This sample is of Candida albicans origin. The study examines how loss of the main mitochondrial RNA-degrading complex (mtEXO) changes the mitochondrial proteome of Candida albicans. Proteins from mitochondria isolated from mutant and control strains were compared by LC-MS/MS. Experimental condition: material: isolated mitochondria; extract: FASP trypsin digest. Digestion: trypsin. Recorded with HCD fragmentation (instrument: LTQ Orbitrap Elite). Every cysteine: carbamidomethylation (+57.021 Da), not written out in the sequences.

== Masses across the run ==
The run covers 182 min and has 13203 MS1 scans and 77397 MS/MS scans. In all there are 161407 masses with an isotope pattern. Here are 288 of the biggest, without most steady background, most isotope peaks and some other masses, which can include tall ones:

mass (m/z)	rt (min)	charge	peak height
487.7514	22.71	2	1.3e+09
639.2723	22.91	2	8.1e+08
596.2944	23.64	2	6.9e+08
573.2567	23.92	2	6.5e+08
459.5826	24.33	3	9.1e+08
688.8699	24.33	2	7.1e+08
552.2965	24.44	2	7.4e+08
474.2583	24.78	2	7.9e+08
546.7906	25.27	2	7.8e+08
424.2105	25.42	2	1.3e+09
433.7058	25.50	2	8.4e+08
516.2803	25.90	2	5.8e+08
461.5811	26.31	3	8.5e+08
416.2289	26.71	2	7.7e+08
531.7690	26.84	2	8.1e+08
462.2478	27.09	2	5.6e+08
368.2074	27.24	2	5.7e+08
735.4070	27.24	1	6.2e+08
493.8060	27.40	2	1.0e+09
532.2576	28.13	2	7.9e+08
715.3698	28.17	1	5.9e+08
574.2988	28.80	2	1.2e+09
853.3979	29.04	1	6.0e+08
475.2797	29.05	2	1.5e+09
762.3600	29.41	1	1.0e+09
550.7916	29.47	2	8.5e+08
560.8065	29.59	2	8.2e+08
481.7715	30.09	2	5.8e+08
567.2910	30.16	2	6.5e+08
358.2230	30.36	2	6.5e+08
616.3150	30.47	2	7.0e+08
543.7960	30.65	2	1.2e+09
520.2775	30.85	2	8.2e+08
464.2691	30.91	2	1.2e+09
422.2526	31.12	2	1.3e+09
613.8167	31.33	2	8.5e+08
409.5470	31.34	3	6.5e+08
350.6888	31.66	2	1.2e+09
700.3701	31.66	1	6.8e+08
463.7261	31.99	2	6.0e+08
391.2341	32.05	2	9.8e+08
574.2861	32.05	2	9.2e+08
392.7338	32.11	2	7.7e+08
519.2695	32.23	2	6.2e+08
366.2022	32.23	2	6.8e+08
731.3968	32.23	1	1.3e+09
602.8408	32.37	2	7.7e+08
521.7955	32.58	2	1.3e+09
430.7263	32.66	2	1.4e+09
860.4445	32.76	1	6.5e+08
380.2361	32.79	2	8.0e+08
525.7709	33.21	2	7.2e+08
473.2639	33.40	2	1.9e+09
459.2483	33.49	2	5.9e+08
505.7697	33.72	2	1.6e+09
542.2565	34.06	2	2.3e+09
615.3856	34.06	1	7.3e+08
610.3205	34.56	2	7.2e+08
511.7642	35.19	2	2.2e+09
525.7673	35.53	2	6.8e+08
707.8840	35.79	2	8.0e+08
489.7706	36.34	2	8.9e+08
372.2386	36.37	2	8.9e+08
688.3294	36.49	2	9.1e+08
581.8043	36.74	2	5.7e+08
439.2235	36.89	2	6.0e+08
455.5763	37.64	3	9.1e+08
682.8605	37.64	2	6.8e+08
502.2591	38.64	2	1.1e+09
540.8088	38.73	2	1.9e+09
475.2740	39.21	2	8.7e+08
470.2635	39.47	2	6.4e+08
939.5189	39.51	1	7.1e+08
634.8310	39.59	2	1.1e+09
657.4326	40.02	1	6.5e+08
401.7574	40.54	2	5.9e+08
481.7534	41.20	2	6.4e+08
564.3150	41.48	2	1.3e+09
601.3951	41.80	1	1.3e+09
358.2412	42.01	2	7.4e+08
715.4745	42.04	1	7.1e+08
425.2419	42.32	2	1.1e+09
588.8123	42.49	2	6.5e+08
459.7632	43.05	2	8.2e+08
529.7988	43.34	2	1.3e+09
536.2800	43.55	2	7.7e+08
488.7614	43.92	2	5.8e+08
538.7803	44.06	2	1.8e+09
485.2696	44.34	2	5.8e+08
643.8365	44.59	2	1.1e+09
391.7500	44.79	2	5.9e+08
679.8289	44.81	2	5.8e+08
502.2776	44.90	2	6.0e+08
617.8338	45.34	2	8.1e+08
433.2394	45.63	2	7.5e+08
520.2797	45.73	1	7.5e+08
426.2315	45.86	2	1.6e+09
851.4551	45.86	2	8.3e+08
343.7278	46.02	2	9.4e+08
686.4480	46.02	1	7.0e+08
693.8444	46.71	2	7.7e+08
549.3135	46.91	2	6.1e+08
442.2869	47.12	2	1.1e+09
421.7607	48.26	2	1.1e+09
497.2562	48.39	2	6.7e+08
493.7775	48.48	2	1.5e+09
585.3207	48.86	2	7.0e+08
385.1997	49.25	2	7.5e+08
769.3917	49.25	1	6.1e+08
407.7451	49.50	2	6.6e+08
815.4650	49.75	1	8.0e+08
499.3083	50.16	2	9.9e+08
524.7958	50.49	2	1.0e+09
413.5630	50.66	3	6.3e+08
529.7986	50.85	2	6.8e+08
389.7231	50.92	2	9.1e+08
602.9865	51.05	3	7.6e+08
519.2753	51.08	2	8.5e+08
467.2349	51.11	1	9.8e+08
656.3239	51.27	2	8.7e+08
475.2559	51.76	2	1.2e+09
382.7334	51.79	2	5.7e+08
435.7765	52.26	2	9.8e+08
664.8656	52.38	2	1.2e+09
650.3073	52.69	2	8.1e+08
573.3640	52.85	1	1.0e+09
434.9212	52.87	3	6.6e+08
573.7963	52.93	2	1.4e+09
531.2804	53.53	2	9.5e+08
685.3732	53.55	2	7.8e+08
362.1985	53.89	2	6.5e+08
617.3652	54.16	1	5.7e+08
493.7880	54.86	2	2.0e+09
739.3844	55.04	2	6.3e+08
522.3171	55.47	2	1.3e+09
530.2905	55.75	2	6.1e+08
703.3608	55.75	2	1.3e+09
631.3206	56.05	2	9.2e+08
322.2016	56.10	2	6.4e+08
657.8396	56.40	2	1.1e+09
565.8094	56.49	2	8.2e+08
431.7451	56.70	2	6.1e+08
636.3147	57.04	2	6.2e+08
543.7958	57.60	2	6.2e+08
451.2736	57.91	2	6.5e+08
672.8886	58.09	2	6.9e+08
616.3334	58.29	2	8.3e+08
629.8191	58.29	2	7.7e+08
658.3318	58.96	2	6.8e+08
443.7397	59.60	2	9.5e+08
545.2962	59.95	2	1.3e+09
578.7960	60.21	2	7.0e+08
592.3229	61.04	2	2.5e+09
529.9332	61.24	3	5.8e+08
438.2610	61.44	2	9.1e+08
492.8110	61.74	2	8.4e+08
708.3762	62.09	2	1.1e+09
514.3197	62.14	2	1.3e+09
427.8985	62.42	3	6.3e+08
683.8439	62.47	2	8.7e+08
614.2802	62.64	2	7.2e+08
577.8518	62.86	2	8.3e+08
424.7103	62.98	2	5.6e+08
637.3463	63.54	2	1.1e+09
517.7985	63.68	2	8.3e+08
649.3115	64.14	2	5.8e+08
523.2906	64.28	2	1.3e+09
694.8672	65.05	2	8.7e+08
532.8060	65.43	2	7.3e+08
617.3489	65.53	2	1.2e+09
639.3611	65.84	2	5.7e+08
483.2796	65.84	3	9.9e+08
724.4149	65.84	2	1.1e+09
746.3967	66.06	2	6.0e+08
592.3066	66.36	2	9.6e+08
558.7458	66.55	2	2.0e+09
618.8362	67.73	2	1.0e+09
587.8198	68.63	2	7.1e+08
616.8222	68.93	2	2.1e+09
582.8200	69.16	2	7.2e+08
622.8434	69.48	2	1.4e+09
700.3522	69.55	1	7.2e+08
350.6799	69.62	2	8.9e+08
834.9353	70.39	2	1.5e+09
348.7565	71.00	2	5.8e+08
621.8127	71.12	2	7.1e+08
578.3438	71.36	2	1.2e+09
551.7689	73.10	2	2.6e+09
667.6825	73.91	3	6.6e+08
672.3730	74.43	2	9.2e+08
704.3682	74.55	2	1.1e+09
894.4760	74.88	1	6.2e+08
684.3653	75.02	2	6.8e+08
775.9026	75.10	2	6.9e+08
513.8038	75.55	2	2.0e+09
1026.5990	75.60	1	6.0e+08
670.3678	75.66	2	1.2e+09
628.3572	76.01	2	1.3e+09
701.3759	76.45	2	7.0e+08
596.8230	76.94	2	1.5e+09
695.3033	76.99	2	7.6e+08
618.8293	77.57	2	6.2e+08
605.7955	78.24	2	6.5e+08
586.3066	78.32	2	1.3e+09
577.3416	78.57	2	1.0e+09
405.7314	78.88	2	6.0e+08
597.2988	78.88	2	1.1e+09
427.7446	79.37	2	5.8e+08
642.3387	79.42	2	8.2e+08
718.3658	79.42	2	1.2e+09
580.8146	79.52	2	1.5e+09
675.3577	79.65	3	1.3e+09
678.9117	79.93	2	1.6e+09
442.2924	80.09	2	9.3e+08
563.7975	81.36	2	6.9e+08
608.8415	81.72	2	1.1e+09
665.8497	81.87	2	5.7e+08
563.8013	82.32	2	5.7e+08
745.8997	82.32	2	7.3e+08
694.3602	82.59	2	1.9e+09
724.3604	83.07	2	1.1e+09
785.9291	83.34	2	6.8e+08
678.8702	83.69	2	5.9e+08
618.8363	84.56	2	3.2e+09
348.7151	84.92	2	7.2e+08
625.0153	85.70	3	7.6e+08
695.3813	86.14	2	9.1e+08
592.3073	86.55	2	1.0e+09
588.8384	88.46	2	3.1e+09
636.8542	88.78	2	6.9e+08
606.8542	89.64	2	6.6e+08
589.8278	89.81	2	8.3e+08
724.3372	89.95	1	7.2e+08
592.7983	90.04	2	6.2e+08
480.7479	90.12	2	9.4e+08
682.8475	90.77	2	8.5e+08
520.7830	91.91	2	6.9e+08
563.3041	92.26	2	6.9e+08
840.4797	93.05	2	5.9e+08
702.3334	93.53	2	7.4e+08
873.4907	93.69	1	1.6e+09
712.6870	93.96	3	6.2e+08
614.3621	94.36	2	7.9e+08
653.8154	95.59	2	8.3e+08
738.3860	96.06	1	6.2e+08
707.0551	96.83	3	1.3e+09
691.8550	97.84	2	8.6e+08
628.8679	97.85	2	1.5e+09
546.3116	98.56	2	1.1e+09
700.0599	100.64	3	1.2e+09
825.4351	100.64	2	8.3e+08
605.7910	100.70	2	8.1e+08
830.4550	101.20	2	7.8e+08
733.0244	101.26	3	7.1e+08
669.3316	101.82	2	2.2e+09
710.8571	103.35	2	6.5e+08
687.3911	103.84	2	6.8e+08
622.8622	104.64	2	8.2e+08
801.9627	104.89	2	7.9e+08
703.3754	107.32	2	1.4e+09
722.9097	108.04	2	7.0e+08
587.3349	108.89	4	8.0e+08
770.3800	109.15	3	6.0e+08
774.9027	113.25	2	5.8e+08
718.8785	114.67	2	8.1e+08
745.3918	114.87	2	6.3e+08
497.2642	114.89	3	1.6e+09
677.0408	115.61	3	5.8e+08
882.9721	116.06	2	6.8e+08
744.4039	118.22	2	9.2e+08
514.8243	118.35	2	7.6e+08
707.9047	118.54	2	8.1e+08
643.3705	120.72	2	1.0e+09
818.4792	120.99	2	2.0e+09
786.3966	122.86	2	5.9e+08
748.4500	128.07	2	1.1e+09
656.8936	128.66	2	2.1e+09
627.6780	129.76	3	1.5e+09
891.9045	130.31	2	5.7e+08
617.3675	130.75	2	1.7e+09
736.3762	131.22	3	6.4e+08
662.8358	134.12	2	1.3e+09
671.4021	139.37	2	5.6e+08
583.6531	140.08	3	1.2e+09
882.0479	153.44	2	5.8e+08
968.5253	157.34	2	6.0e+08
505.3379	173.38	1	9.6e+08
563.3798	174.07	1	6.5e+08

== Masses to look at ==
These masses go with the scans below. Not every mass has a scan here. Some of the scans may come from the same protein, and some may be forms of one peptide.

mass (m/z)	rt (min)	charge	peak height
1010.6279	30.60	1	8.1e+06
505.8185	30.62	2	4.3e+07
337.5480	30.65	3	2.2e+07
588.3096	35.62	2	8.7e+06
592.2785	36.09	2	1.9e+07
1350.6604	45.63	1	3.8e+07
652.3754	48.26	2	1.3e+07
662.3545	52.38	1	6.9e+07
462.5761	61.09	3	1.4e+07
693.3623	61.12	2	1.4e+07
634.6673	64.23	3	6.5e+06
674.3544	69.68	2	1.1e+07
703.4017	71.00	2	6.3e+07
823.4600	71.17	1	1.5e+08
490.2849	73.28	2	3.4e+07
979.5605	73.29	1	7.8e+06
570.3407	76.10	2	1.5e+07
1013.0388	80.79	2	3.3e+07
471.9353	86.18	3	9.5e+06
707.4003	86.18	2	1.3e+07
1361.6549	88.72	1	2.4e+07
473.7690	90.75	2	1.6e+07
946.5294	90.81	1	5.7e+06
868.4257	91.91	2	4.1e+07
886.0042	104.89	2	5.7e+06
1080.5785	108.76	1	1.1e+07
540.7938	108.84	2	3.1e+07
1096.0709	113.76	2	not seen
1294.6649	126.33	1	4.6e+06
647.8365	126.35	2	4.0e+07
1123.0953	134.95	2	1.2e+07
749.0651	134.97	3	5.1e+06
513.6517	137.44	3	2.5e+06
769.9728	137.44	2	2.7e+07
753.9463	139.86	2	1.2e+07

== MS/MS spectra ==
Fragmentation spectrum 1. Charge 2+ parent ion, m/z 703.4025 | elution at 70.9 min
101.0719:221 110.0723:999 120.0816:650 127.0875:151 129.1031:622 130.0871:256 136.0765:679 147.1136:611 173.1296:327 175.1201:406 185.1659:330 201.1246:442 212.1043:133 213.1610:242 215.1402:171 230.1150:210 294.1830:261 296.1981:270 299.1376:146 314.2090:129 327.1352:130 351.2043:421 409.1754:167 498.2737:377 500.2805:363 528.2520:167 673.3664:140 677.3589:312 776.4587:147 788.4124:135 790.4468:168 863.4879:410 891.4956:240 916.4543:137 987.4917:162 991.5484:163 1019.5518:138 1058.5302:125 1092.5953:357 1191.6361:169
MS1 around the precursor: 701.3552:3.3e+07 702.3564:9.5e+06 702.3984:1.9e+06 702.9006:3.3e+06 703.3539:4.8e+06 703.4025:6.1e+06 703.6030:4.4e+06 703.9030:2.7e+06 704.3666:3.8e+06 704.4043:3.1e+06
ID: ISITQSSINTTIK, very high
Source protein: Altered inheritance of mitochondria protein 24, mitochondrial (AIM24, Q59L25)
Ion assignments: imm. Q (101.0719) | y1-H2O+ (129.1031) | y1-NH3+ (130.0871) | y1+ (147.1136) | a2+ (173.1296) | b2+ (201.1246) | b3-H2O+ (296.1981) | b3+ (314.2090) | y7+ (776.4587) | y8+ (863.4879) | y9+ (991.5484) | y10+ (1092.5953)

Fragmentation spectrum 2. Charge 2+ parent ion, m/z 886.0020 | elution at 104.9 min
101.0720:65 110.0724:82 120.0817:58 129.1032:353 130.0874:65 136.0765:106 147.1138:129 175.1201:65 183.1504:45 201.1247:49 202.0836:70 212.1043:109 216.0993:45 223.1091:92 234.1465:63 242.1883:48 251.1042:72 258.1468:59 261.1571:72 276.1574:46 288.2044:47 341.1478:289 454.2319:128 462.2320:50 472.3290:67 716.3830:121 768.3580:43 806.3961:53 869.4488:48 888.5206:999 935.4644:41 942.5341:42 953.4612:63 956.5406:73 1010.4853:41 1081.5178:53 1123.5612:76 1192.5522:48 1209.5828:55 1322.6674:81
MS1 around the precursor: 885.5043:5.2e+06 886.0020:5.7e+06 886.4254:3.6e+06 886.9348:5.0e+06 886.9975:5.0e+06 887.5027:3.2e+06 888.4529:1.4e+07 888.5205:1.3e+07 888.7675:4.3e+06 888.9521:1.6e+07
ID: DLKDTLKPDLELIEK picked at isotope +1, low
Source protein: Regulator of cytoskeleton and endocytosis RVS167 (RVS167, Q59LF3), if the peptide is right
Ion assignments: y1-H2O+ (129.1032) | y1-NH3+ (130.0874) | y1+ (147.1138) | a2+ (201.1247) | y2-H2O+ (258.1468) | y2+ (276.1574) | b4-H2O+ (454.2319) | y8+ (956.5406)

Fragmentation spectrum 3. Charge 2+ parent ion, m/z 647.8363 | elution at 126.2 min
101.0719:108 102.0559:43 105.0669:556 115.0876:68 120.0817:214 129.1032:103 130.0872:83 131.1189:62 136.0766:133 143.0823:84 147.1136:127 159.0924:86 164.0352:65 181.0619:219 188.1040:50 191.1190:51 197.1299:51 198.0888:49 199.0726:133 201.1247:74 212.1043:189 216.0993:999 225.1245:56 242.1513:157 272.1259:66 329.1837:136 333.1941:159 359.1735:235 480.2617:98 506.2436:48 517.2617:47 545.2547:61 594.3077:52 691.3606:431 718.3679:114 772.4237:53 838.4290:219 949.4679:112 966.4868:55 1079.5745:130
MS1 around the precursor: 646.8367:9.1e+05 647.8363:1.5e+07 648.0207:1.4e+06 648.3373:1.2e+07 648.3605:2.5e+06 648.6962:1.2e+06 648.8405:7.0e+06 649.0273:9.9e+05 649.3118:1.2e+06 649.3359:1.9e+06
ID: SQLQFPNFWK, very high
Source protein: Altered inheritance of mitochondria protein 24, mitochondrial (AIM24, Q59L25)
Ion assignments: imm. Q (101.0719) | imm. F (120.0817) | y1-H2O+ (129.1032) | y1-NH3+ (130.0872) | y1+ (147.1136) | imm. W (159.0924) | a2+ (188.1040) | b2-H2O+ (198.0888) | b2-NH3+ (199.0726) | PN internal (212.1043) | b2+ (216.0993) | QL internal (242.1513) | b3+ (329.1837) | y2+ (333.1941) | FPN internal (359.1735) | y3+ (480.2617) | FPNF internal (506.2436) | PNFW internal (545.2547) | y4+ (594.3077) | y5+ (691.3606) | y6+ (838.4290) | y7-NH3+ (949.4679) | y7+ (966.4868) | y8+ (1079.5745)

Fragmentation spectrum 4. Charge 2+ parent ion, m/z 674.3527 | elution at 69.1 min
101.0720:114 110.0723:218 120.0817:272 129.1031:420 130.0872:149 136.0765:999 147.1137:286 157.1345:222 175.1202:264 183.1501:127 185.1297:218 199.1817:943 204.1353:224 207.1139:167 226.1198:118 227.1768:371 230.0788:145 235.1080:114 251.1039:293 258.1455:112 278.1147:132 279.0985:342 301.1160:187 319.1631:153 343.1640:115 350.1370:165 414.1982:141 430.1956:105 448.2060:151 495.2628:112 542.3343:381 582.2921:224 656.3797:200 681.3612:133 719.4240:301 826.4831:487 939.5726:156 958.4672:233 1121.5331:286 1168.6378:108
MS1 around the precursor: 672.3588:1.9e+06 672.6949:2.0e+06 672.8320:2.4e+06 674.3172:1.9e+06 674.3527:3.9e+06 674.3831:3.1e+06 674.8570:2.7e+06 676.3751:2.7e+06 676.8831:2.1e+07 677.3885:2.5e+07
ID: LIYGGYVSGYQK, very high
Source protein: Altered inheritance of mitochondria protein 24, mitochondrial (AIM24, Q59L25)
Ion assignments: imm. Q (101.0720) | y1-H2O+ (129.1031) | y1-NH3+ (130.0872) | imm. Y (136.0765) | y1+ (147.1137) | a2+ (199.1817) | b2+ (227.1768) | y2-NH3+ (258.1455) | YGG internal (278.1147) | y7-NH3++ (414.1982) | y4+ (495.2628) | y5+ (582.2921) | y6+ (681.3612) | y9+ (958.4672) | y10+ (1121.5331)

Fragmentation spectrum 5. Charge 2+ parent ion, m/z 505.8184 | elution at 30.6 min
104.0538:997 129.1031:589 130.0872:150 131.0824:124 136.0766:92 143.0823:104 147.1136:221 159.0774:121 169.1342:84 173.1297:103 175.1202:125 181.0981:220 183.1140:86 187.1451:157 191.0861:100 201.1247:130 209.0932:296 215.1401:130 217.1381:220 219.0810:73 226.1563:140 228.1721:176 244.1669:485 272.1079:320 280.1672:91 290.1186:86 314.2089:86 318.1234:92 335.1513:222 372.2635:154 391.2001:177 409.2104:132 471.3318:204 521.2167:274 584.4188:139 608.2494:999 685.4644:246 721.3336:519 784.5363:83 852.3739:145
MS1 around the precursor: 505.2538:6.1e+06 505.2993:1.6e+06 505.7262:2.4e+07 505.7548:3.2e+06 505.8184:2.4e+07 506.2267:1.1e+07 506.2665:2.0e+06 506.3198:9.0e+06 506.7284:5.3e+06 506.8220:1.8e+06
ID: EPVTIVKPK, very high
Source protein: Altered inheritance of mitochondria protein 24, mitochondrial (AIM24, Q59L25)
Ion assignments: y1-H2O+ (129.1031) | y1-NH3+ (130.0872) | y1+ (147.1136) | b2-H2O+ (209.0932) | y2-H2O+ (226.1563) | y2+ (244.1669) | VTI internal (314.2089) | y3+ (372.2635) | b4-H2O+ (409.2104) | y4+ (471.3318) | y5+ (584.4188) | y6+ (685.4644) | y7+ (784.5363)

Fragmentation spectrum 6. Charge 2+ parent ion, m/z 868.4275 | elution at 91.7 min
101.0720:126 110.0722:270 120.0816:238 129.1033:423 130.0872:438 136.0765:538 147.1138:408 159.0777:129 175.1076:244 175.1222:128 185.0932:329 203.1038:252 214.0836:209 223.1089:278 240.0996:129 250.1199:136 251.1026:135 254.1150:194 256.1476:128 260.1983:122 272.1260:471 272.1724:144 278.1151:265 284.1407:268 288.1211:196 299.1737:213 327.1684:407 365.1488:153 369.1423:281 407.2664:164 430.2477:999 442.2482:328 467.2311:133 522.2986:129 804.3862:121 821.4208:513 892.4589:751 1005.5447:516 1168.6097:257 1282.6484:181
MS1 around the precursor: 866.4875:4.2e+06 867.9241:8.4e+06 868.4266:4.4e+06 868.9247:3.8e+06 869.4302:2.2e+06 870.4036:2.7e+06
ID: TTSYNYLAGNQDFIK picked at isotope +1, very high
Source protein: Altered inheritance of mitochondria protein 24, mitochondrial (AIM24, Q59L25)
Ion assignments: imm. Q (101.0720) | imm. F (120.0816) | y1-H2O+ (129.1033) | y1-NH3+ (130.0872) | imm. Y (136.0765) | y1+ (147.1138) | a2+ (175.1076) | b2-H2O+ (185.0932) | b2+ (203.1038) | SY-CO internal (223.1089) | YN-CO internal (250.1199) | SY internal (251.1026) | y2+ (260.1983) | b3-H2O+ (272.1260) | YN internal (278.1151) | SYN internal (365.1488) | y3+ (407.2664) | y4+ (522.2986) | y7-NH3+ (804.3862) | y7+ (821.4208) | y8+ (892.4589) | y9+ (1005.5447) | y10+ (1168.6097) | y11+ (1282.6484)

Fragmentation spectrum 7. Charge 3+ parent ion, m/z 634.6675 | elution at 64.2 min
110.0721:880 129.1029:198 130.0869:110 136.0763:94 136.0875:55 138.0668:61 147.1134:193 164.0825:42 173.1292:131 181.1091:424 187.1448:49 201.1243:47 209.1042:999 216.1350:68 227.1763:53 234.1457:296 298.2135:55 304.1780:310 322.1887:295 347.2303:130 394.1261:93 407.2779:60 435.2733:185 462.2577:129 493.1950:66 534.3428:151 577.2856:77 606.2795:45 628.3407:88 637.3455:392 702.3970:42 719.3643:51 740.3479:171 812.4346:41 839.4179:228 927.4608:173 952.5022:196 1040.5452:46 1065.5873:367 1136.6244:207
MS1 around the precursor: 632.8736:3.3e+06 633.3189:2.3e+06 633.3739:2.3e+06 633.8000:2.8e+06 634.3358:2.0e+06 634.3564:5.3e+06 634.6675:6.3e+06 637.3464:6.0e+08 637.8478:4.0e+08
ID: none found

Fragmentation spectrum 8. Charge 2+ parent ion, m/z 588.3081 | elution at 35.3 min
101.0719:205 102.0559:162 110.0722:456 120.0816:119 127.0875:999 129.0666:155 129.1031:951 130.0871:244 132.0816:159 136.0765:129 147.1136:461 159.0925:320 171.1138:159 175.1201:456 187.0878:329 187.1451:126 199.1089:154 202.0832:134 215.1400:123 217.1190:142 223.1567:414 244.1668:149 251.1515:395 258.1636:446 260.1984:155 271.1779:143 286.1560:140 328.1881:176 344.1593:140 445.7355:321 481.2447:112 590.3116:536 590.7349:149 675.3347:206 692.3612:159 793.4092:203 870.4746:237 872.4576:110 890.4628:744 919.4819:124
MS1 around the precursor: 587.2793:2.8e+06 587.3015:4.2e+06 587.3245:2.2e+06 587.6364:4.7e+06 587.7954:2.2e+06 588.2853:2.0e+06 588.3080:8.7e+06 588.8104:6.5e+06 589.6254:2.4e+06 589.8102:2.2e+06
ID: VWPTNQTTTK, high
Source protein: Altered inheritance of mitochondria protein 24, mitochondrial (AIM24, Q59L25)
Ion assignments: imm. Q (101.0719) | y1-H2O+ (129.1031) | y1-NH3+ (130.0871) | y1+ (147.1136) | imm. W (159.0925) | a2+ (258.1636) | b2+ (286.1560) | TNQ internal (344.1593) | y8++ (445.7355) | y6-NH3+ (675.3347) | y6+ (692.3612) | y7+ (793.4092) | y8-H2O+ (872.4576) | y8+ (890.4628)

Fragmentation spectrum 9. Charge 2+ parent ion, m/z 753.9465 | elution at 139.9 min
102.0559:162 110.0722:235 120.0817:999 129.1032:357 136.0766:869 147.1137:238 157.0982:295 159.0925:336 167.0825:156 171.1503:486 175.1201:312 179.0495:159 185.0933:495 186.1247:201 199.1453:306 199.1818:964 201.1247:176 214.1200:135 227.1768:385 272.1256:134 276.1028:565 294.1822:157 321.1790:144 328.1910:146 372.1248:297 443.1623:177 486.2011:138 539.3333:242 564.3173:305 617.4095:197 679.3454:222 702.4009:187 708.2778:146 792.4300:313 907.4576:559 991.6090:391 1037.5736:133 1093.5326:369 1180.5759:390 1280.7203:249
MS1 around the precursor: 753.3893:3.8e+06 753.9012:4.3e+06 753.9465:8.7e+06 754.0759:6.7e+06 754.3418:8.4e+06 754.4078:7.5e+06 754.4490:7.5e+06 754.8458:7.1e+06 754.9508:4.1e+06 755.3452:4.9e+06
ID: LISTTPFSLLISSK, low
Source protein: Altered inheritance of mitochondria protein 24, mitochondrial (AIM24, Q59L25), if the peptide is right
Ion assignments: imm. F (120.0817) | y1-H2O+ (129.1032) | y1+ (147.1137) | a2+ (199.1818) | b2+ (227.1768) | y3+ (321.1790) | y12+ (1280.7203)
Further peaks fit a co-eluting peptide: DDPSWDLDLFER, charge 2, m/z 754.34; its peaks: y1+ (175.1201) | y4+ (564.3173) | y5+ (679.3454) | y6+ (792.4300) | y7+ (907.4576) | y8+ (1093.5326)

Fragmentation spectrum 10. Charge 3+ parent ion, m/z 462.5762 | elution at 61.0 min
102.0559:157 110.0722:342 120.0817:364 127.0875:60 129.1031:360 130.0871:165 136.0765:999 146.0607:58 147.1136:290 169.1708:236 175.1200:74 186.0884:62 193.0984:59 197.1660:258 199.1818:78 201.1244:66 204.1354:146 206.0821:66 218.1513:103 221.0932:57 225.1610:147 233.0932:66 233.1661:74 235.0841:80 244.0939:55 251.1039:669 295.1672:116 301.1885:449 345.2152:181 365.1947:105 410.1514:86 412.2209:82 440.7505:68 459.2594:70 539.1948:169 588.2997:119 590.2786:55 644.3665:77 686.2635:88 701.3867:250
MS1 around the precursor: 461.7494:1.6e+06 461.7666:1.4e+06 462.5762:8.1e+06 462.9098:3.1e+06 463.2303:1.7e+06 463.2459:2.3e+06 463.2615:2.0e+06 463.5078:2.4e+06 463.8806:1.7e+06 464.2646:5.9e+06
ID: DYLNHVTIEPGK, high
Source protein: Altered inheritance of mitochondria protein 24, mitochondrial (AIM24, Q59L25)
Ion assignments: imm. E (102.0559) | imm. H (110.0722) | y1-H2O+ (129.1031) | y1-NH3+ (130.0871) | imm. Y (136.0765) | y1+ (147.1136) | VT internal (201.1244) | y2+ (204.1354) | a2+ (251.1039) | y3+ (301.1885) | LNH internal (365.1947) | y4-H2O+ (412.2209) | y8++ (440.7505) | y6+ (644.3665)

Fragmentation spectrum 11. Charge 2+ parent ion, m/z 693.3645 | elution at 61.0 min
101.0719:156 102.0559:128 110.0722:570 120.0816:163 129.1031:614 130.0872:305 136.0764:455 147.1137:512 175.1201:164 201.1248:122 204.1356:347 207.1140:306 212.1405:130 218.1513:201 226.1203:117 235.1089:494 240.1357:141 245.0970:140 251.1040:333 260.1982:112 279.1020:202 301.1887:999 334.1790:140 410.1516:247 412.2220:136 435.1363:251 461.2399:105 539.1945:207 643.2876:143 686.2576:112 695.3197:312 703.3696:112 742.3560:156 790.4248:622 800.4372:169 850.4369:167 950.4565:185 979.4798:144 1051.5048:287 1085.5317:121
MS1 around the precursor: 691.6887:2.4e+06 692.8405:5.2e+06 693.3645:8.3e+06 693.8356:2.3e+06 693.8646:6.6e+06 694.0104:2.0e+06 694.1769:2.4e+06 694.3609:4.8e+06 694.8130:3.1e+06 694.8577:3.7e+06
The same neutral mass as scan 10, in a different charge state and at about the same time. Recurring here: scan 10's y1+, y2+ and y3+.
ID: DYLNHVTIEPGK, high
Source protein: Altered inheritance of mitochondria protein 24, mitochondrial (AIM24, Q59L25)
Ion assignments: imm. E (102.0559) | imm. H (110.0722) | y1-H2O+ (129.1031) | y1-NH3+ (130.0872) | imm. Y (136.0764) | y1+ (147.1137) | VT internal (201.1248) | y2+ (204.1356) | a2+ (251.1040) | b2+ (279.1020) | y3+ (301.1887) | y4-H2O+ (412.2220) | b5+ (643.2876) | b6+ (742.3560) | b9+ (1085.5317)
Further peaks fit a co-eluting peptide: YAVTCPGQGLYR, charge 2, m/z 692.84; its peaks: y1+ (175.1201) | b2+ (235.1089) | b3+ (334.1790) | y7+ (790.4248) | y8+ (950.4565) | y9+ (1051.5048)

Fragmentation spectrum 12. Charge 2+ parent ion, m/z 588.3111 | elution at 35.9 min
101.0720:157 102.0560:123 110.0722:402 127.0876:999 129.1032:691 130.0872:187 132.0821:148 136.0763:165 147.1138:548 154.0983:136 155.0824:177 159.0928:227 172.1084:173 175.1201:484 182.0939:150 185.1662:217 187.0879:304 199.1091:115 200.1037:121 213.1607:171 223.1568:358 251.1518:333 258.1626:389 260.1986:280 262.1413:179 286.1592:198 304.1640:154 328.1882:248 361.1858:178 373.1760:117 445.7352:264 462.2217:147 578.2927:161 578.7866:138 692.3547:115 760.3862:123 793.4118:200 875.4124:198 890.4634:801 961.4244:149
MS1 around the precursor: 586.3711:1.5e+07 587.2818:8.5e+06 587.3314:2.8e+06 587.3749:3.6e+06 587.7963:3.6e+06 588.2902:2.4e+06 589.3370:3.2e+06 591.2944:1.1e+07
Same precursor as scan 8. The peaks in common include that scan's b2+, y1+, y7+, y8+ and y8++.
ID: VWPTNQTTTK, high
Source protein: Altered inheritance of mitochondria protein 24, mitochondrial (AIM24, Q59L25)
Ion assignments: imm. Q (101.0720) | y1-H2O+ (129.1032) | y1-NH3+ (130.0872) | y1+ (147.1138) | imm. W (159.0928) | a2+ (258.1626) | b2+ (286.1592) | y8++ (445.7352) | y7+ (793.4118) | y8+ (890.4634)

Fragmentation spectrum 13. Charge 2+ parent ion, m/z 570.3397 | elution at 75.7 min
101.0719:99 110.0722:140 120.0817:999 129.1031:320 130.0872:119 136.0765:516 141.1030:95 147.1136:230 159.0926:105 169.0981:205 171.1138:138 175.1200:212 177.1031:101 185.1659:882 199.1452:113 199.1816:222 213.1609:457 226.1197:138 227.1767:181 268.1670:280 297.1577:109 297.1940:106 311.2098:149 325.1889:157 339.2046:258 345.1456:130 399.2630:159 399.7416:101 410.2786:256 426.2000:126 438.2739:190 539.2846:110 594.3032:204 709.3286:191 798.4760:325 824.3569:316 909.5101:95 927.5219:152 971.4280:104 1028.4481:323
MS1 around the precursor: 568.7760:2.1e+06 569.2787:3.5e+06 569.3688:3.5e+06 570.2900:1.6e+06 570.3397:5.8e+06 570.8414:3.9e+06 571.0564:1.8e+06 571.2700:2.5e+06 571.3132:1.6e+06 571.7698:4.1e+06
ID: IVEPAQELLK, high
Source protein: Regulator of cytoskeleton and endocytosis RVS167 (RVS167, Q59LF3)
Ion assignments: imm. Q (101.0719) | y1-H2O+ (129.1031) | y1-NH3+ (130.0872) | y1+ (147.1136) | a2+ (185.1659) | b2+ (213.1609) | PAQ internal (297.1577) | y7++ (399.7416) | EPAQ internal (426.2000) | PAQEL internal (539.2846) | y7+ (798.4760) | y8-H2O+ (909.5101) | y8+ (927.5219)
Further peaks fit a co-eluting peptide: LGFDDNASFR, charge 2, m/z 571.27; its peaks: b2+ (171.1138) | y1+ (175.1200) | y5+ (594.3032) | y6+ (709.3286) | y7+ (824.3569) | y8+ (971.4280) | y9+ (1028.4481)

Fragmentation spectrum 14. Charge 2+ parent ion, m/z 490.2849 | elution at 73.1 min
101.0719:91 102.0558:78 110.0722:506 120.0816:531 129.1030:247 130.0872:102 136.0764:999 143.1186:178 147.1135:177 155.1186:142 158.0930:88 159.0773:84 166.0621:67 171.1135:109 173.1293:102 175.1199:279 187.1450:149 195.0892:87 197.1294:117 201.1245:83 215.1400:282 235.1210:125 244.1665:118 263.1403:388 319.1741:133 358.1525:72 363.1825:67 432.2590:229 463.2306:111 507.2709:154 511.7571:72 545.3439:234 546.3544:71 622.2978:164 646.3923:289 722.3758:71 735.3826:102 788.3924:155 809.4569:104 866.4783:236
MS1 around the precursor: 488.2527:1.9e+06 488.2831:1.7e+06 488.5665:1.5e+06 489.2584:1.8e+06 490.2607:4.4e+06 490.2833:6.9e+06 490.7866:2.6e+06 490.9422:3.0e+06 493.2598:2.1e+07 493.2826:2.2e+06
ID: LGYTLLSGR, very high
Source protein: Altered inheritance of mitochondria protein 24, mitochondrial (AIM24, Q59L25)
Ion assignments: imm. Y (136.0764) | a2+ (143.1186) | y1-NH3+ (158.0930) | b2+ (171.1135) | y1+ (175.1199) | y3+ (319.1741) | y4+ (432.2590) | y5+ (545.3439) | y6+ (646.3923) | y7+ (809.4569) | y8+ (866.4783)

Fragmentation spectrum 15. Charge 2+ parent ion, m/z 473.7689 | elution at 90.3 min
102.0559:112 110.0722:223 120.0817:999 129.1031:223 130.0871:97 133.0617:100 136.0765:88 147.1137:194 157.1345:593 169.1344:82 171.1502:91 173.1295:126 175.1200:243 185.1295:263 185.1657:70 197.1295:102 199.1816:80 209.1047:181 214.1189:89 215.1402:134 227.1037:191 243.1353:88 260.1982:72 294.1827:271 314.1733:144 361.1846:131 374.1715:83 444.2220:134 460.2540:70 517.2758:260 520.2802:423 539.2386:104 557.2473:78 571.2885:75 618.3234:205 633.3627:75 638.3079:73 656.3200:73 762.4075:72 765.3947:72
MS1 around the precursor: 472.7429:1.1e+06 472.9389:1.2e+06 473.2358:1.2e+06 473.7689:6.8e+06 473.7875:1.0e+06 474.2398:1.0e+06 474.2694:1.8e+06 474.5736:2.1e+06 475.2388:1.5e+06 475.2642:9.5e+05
ID: ALEIPEFK, very high
Source protein: Altered inheritance of mitochondria protein 24, mitochondrial (AIM24, Q59L25)
Ion assignments: imm. E (102.0559) | imm. F (120.0817) | y1-H2O+ (129.1031) | y1-NH3+ (130.0871) | y1+ (147.1137) | a2+ (157.1345) | b2+ (185.1295) | LE-CO internal (215.1402) | PE internal (227.1037) | LE internal (243.1353) | y2+ (294.1827) | b3+ (314.1733) | PEF internal (374.1715) | y4+ (520.2802) | y5+ (633.3627) | y6+ (762.4075)

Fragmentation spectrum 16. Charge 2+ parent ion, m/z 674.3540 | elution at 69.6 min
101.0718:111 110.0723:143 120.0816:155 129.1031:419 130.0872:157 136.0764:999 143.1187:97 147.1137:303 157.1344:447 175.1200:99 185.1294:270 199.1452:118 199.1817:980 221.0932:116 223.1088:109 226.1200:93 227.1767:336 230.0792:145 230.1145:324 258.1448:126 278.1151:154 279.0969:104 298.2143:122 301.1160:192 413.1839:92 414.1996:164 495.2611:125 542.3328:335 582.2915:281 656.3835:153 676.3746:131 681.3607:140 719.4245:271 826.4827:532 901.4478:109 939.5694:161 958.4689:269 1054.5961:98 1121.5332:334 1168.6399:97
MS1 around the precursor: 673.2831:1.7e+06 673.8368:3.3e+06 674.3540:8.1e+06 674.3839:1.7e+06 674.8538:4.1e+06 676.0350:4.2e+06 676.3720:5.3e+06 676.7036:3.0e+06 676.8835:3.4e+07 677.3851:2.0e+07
Same precursor as scan 4. Recurring here: that scan's b2+, y1+, y4+, y5+, y6+, y9+ and y10+.
ID: LIYGGYVSGYQK, very high
Source protein: Altered inheritance of mitochondria protein 24, mitochondrial (AIM24, Q59L25)
Ion assignments: imm. Q (101.0718) | y1-H2O+ (129.1031) | y1-NH3+ (130.0872) | imm. Y (136.0764) | y1+ (147.1137) | a2+ (199.1817) | YG internal (221.0932) | b2+ (227.1767) | y2-NH3+ (258.1448) | YGG internal (278.1151) | y7-NH3++ (414.1996) | y4+ (495.2611) | y5+ (582.2915) | y6+ (681.3607) | y8+ (901.4478) | y9+ (958.4689) | y10+ (1121.5332)

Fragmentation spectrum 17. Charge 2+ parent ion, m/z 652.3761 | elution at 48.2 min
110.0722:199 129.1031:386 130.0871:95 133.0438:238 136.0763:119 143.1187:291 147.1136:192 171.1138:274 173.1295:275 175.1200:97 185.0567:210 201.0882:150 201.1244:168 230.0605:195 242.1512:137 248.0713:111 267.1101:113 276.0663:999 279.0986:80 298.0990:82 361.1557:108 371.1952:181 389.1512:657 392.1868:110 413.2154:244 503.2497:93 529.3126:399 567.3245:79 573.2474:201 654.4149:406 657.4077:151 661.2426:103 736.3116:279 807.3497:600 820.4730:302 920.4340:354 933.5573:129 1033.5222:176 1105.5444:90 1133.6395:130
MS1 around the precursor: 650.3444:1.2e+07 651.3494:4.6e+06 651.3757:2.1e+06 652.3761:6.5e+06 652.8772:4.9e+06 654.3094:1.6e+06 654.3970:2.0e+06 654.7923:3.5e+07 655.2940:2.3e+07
ID: AVAEIYKPISGR, very high
Source protein: Regulator of cytoskeleton and endocytosis RVS167 (RVS167, Q59LF3)
Ion assignments: imm. Y (136.0763) | a2+ (143.1187) | b2+ (171.1138) | y1+ (175.1200) | b3+ (242.1512) | b4+ (371.1952) | y5+ (529.3126) | y10++ (567.3245) | y6+ (657.4077) | y7+ (820.4730) | y8+ (933.5573) | y10+ (1133.6395)

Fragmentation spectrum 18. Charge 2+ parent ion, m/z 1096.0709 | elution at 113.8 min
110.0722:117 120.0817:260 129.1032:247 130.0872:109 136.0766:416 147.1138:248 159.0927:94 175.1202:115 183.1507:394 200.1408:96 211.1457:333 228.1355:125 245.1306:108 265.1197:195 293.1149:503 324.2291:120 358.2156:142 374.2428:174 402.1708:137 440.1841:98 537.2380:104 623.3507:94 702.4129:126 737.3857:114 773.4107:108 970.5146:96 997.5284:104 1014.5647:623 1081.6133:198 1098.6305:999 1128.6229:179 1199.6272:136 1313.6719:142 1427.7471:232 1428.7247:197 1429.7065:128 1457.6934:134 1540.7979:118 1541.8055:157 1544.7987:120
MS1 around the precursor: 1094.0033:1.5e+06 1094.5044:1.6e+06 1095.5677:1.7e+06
ID: YEFPIINNANPTNTNINIK picked at isotope +1, high / YEFPIIN[+0.9840]NANPTNTNINIK, very low
Source protein: Altered inheritance of mitochondria protein 24, mitochondrial (AIM24, Q59L25)
Ion assignments under the best match: imm. F (120.0817) | y1-H2O+ (129.1032) | y1-NH3+ (130.0872) | imm. Y (136.0766) | y1+ (147.1138) | PI-CO internal (183.1507) | IN-CO internal (200.1408) | PI internal (211.1457) | IN internal (228.1355) | FP internal (245.1306) | a2+ (265.1197) | b2+ (293.1149) | PII internal (324.2291) | FPI internal (358.2156) | y3+ (374.2428) | b3+ (440.1841) | b4+ (537.2380) | PIINNA internal (623.3507) | y6+ (702.4129) | y9-NH3+ (997.5284) | y9+ (1014.5647) | y10+ (1128.6229) | y11+ (1199.6272) | y12+ (1313.6719) | y13+ (1427.7471) | y14+ (1540.7979) | y14+ iso1 (1541.8055)

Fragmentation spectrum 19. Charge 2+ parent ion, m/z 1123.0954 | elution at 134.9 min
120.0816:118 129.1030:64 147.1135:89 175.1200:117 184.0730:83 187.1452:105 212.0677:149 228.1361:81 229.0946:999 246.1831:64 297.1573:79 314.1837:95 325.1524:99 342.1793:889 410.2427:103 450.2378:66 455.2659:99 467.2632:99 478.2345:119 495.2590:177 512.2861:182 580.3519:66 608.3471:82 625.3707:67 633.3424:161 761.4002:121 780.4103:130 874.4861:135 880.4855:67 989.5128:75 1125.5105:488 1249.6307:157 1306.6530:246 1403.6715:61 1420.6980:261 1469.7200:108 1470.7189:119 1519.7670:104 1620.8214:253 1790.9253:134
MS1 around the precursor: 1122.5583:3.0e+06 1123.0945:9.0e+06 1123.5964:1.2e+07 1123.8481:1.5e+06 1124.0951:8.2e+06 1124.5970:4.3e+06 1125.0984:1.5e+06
ID: NNLLGITVNGPYDLQNCIVK, very high
Source protein: Altered inheritance of mitochondria protein 24, mitochondrial (AIM24, Q59L25)
Ion assignments: y1-H2O+ (129.1030) | y1+ (147.1135) | b2-NH3+ (212.0677) | NL internal (228.1361) | b2+ (229.0946) | y2+ (246.1831) | a3+ (314.1837) | b3-NH3+ (325.1524) | b3+ (342.1793) | b4+ (455.2659) | b5-NH3+ (495.2590) | b5+ (512.2861) | b6-NH3+ (608.3471) | b6+ (625.3707) | y5+ (633.3424) | y6+ (761.4002) | y7+ (874.4861) | y8+ (989.5128) | y10+ (1249.6307) | y11+ (1306.6530) | y12-NH3+ (1403.6715) | y12+ (1420.6980) | y13+ (1519.7670) | y14+ (1620.8214) | y16+ (1790.9253)

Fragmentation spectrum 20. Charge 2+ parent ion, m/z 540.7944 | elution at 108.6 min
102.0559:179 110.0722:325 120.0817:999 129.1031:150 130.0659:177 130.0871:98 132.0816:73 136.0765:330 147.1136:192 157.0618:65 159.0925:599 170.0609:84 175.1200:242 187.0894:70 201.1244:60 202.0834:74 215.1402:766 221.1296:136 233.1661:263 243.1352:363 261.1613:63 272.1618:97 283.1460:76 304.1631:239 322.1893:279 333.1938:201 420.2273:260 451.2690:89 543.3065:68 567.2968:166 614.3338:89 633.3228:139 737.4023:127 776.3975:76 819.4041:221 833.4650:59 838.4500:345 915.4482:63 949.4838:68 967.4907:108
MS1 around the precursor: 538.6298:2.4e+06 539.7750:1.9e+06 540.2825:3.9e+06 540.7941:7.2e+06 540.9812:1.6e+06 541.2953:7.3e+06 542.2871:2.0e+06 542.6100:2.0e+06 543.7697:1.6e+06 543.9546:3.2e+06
ID: LETGLFSWK, very high
Source protein: Altered inheritance of mitochondria protein 24, mitochondrial (AIM24, Q59L25)
Ion assignments: imm. E (102.0559) | imm. F (120.0817) | y1-H2O+ (129.1031) | y1-NH3+ (130.0871) | y1+ (147.1136) | imm. W (159.0925) | a2+ (215.1402) | LF-CO internal (233.1661) | b2+ (243.1352) | LF internal (261.1613) | TGL internal (272.1618) | y2+ (333.1938) | y3+ (420.2273) | y4+ (567.2968) | y6+ (737.4023) | y7+ (838.4500) | y8-H2O+ (949.4838) | y8+ (967.4907)

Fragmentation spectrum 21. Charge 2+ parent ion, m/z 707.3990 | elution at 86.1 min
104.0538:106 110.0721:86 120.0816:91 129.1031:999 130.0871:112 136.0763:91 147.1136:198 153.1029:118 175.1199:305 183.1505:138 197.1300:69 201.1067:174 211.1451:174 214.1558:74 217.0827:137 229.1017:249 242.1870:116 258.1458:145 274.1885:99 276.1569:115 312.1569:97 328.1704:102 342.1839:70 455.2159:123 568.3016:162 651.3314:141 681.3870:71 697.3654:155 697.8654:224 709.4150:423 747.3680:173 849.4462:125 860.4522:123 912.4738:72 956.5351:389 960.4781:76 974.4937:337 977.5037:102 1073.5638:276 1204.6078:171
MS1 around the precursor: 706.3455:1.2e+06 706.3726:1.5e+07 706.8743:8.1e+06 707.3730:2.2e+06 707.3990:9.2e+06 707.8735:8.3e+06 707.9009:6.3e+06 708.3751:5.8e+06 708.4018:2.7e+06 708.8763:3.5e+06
ID: DTLKPDLELIEK, high
Source protein: Regulator of cytoskeleton and endocytosis RVS167 (RVS167, Q59LF3)
Ion assignments: y1-H2O+ (129.1031) | y1-NH3+ (130.0871) | y1+ (147.1136) | b2+ (217.0827) | y2-H2O+ (258.1458) | y2+ (276.1569) | b3-H2O+ (312.1569) | b8+ (912.4738) | y8+ (956.5351)
Further peaks fit a co-eluting peptide: LPMVNLNETEVR, charge 2, m/z 707.87; its peaks: y1+ (175.1199) | b2+ (211.1451) | y2+ (274.1885) | b3+ (342.1839) | y6+ (747.3680) | y7+ (860.4522) | y8+ (974.4937) | y9+ (1073.5638) | y10+ (1204.6078)

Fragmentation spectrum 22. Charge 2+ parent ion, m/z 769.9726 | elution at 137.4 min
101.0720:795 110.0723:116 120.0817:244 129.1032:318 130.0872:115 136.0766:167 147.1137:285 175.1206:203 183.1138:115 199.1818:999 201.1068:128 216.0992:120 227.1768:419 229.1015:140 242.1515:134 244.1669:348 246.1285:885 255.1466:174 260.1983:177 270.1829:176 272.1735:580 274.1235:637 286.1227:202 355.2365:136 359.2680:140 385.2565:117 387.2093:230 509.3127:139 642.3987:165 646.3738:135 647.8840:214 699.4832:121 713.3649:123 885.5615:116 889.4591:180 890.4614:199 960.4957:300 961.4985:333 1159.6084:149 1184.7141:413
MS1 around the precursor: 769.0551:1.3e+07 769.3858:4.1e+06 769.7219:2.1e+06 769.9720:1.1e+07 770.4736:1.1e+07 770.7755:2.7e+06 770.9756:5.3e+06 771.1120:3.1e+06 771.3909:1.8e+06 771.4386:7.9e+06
ID: LIQPTTWNLIVLK, very high
Source protein: Altered inheritance of mitochondria protein 24, mitochondrial (AIM24, Q59L25)
Ion assignments: imm. Q (101.0720) | y1-H2O+ (129.1032) | y1-NH3+ (130.0872) | y1+ (147.1137) | a2+ (199.1818) | b2+ (227.1768) | y2+ (260.1983) | b3+ (355.2365) | y3+ (359.2680) | y11-H2O++ (647.8840) | y6+ (699.4832) | PTTWNL internal (713.3649) | y7+ (885.5615) | y10+ (1184.7141)

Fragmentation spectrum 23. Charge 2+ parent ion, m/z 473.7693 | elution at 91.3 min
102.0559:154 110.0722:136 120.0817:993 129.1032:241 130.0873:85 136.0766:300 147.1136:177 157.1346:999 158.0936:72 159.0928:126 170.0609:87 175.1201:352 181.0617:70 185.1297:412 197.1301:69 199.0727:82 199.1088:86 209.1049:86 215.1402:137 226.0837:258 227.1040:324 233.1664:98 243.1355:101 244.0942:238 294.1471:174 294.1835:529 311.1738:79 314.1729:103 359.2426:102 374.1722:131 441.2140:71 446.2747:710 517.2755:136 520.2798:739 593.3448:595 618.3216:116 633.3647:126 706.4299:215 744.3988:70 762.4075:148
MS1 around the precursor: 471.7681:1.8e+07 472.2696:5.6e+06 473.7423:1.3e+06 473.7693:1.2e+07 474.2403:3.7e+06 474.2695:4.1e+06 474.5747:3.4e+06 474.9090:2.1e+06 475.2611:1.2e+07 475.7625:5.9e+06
Same precursor as scan 15. The peaks in common include scan 15's b2+, b3+, y1+, y2+, y4+, y5+ and y6+.
ID: ALEIPEFK, very high
Source protein: Altered inheritance of mitochondria protein 24, mitochondrial (AIM24, Q59L25)
Ion assignments: imm. E (102.0559) | imm. F (120.0817) | y1-H2O+ (129.1032) | y1-NH3+ (130.0873) | y1+ (147.1136) | a2+ (157.1346) | b2+ (185.1297) | PE-CO internal (199.1088) | LE-CO internal (215.1402) | PE internal (227.1040) | LE internal (243.1355) | y2+ (294.1835) | b3+ (314.1729) | PEF internal (374.1722) | y4+ (520.2798) | y5+ (633.3647) | y6-H2O+ (744.3988) | y6+ (762.4075)

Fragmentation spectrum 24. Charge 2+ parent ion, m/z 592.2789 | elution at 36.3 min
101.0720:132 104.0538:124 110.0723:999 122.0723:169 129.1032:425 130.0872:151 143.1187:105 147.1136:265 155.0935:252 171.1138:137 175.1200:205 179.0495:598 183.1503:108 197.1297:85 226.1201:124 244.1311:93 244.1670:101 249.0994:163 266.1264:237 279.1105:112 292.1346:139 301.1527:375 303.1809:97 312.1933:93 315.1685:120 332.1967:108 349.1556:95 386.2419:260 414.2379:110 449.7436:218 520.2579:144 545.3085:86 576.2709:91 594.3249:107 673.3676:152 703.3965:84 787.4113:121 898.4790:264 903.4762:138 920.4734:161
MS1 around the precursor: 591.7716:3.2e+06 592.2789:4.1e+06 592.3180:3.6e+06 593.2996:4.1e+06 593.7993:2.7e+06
ID: VDESSSFSTPK, low
Source protein: Altered inheritance of mitochondria protein 24, mitochondrial (AIM24, Q59L25), if the peptide is right
Ion assignments: y1-H2O+ (129.1032) | y1-NH3+ (130.0872) | y1+ (147.1136) | y2+ (244.1670) | y4-H2O+ (414.2379)

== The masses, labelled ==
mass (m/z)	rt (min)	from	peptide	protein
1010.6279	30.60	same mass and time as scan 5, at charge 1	EPVTIVKPK	AIM24
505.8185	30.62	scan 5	EPVTIVKPK	AIM24
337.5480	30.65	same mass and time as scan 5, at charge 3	EPVTIVKPK	AIM24
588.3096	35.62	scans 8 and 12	VWPTNQTTTK	AIM24
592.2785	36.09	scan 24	VDESSSFSTPK (uncertain)	AIM24, if the peptide is right
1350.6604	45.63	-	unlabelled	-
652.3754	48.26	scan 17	AVAEIYKPISGR	RVS167
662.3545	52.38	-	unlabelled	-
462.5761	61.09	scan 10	DYLNHVTIEPGK	AIM24
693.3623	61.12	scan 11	DYLNHVTIEPGK	AIM24
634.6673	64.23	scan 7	unlabelled	-
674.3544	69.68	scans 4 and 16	LIYGGYVSGYQK	AIM24
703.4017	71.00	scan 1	ISITQSSINTTIK	AIM24
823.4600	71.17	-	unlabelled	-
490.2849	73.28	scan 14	LGYTLLSGR	AIM24
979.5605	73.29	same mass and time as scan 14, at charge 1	LGYTLLSGR	AIM24
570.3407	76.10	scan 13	IVEPAQELLK	RVS167
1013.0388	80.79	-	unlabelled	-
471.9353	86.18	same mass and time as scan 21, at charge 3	DTLKPDLELIEK	RVS167
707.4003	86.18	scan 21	DTLKPDLELIEK	RVS167
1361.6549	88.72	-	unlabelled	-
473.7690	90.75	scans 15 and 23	ALEIPEFK	AIM24
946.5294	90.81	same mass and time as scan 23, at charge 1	ALEIPEFK	AIM24
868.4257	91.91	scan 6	TTSYNYLAGNQDFIK picked at isotope +1	AIM24
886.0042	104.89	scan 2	DLKDTLKPDLELIEK picked at isotope +1 (uncertain)	RVS167, if the peptide is right
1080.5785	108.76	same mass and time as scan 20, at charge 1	LETGLFSWK	AIM24
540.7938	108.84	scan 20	LETGLFSWK	AIM24
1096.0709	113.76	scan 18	YEFPIINNANPTNTNINIK picked at isotope +1	AIM24
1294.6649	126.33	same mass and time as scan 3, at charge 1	SQLQFPNFWK	AIM24
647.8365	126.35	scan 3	SQLQFPNFWK	AIM24
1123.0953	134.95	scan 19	NNLLGITVNGPYDLQNCIVK	AIM24
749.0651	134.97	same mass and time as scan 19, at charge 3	NNLLGITVNGPYDLQNCIVK	AIM24
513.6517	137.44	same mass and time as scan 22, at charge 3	LIQPTTWNLIVLK	AIM24
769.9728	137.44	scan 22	LIQPTTWNLIVLK	AIM24
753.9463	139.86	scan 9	LISTTPFSLLISSK (uncertain)	AIM24, if the peptide is right

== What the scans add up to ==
- Scans 1, 3, 4, 5, 6, 8, 10, 11, 12, 14, 15, 16, 18, 19, 20, 22 and 23: 13 peptides of Altered inheritance of mitochondria protein 24, mitochondrial (AIM24, Q59L25). These scans cover residues 23-35, 61-68, 126-135, 137-148, 241-249, 251-259, 293-353, 377-391, 424-433 and 445-456 of its 484 residues. Scans 9 and 24 may belong here too.
- Scans 13, 17 and 21: 3 peptides of Regulator of cytoskeleton and endocytosis RVS167 (RVS167, Q59LF3). These scans cover residues 73-84, 115-126 and 128-137 of its 440 residues. Scan 2 may belong here too.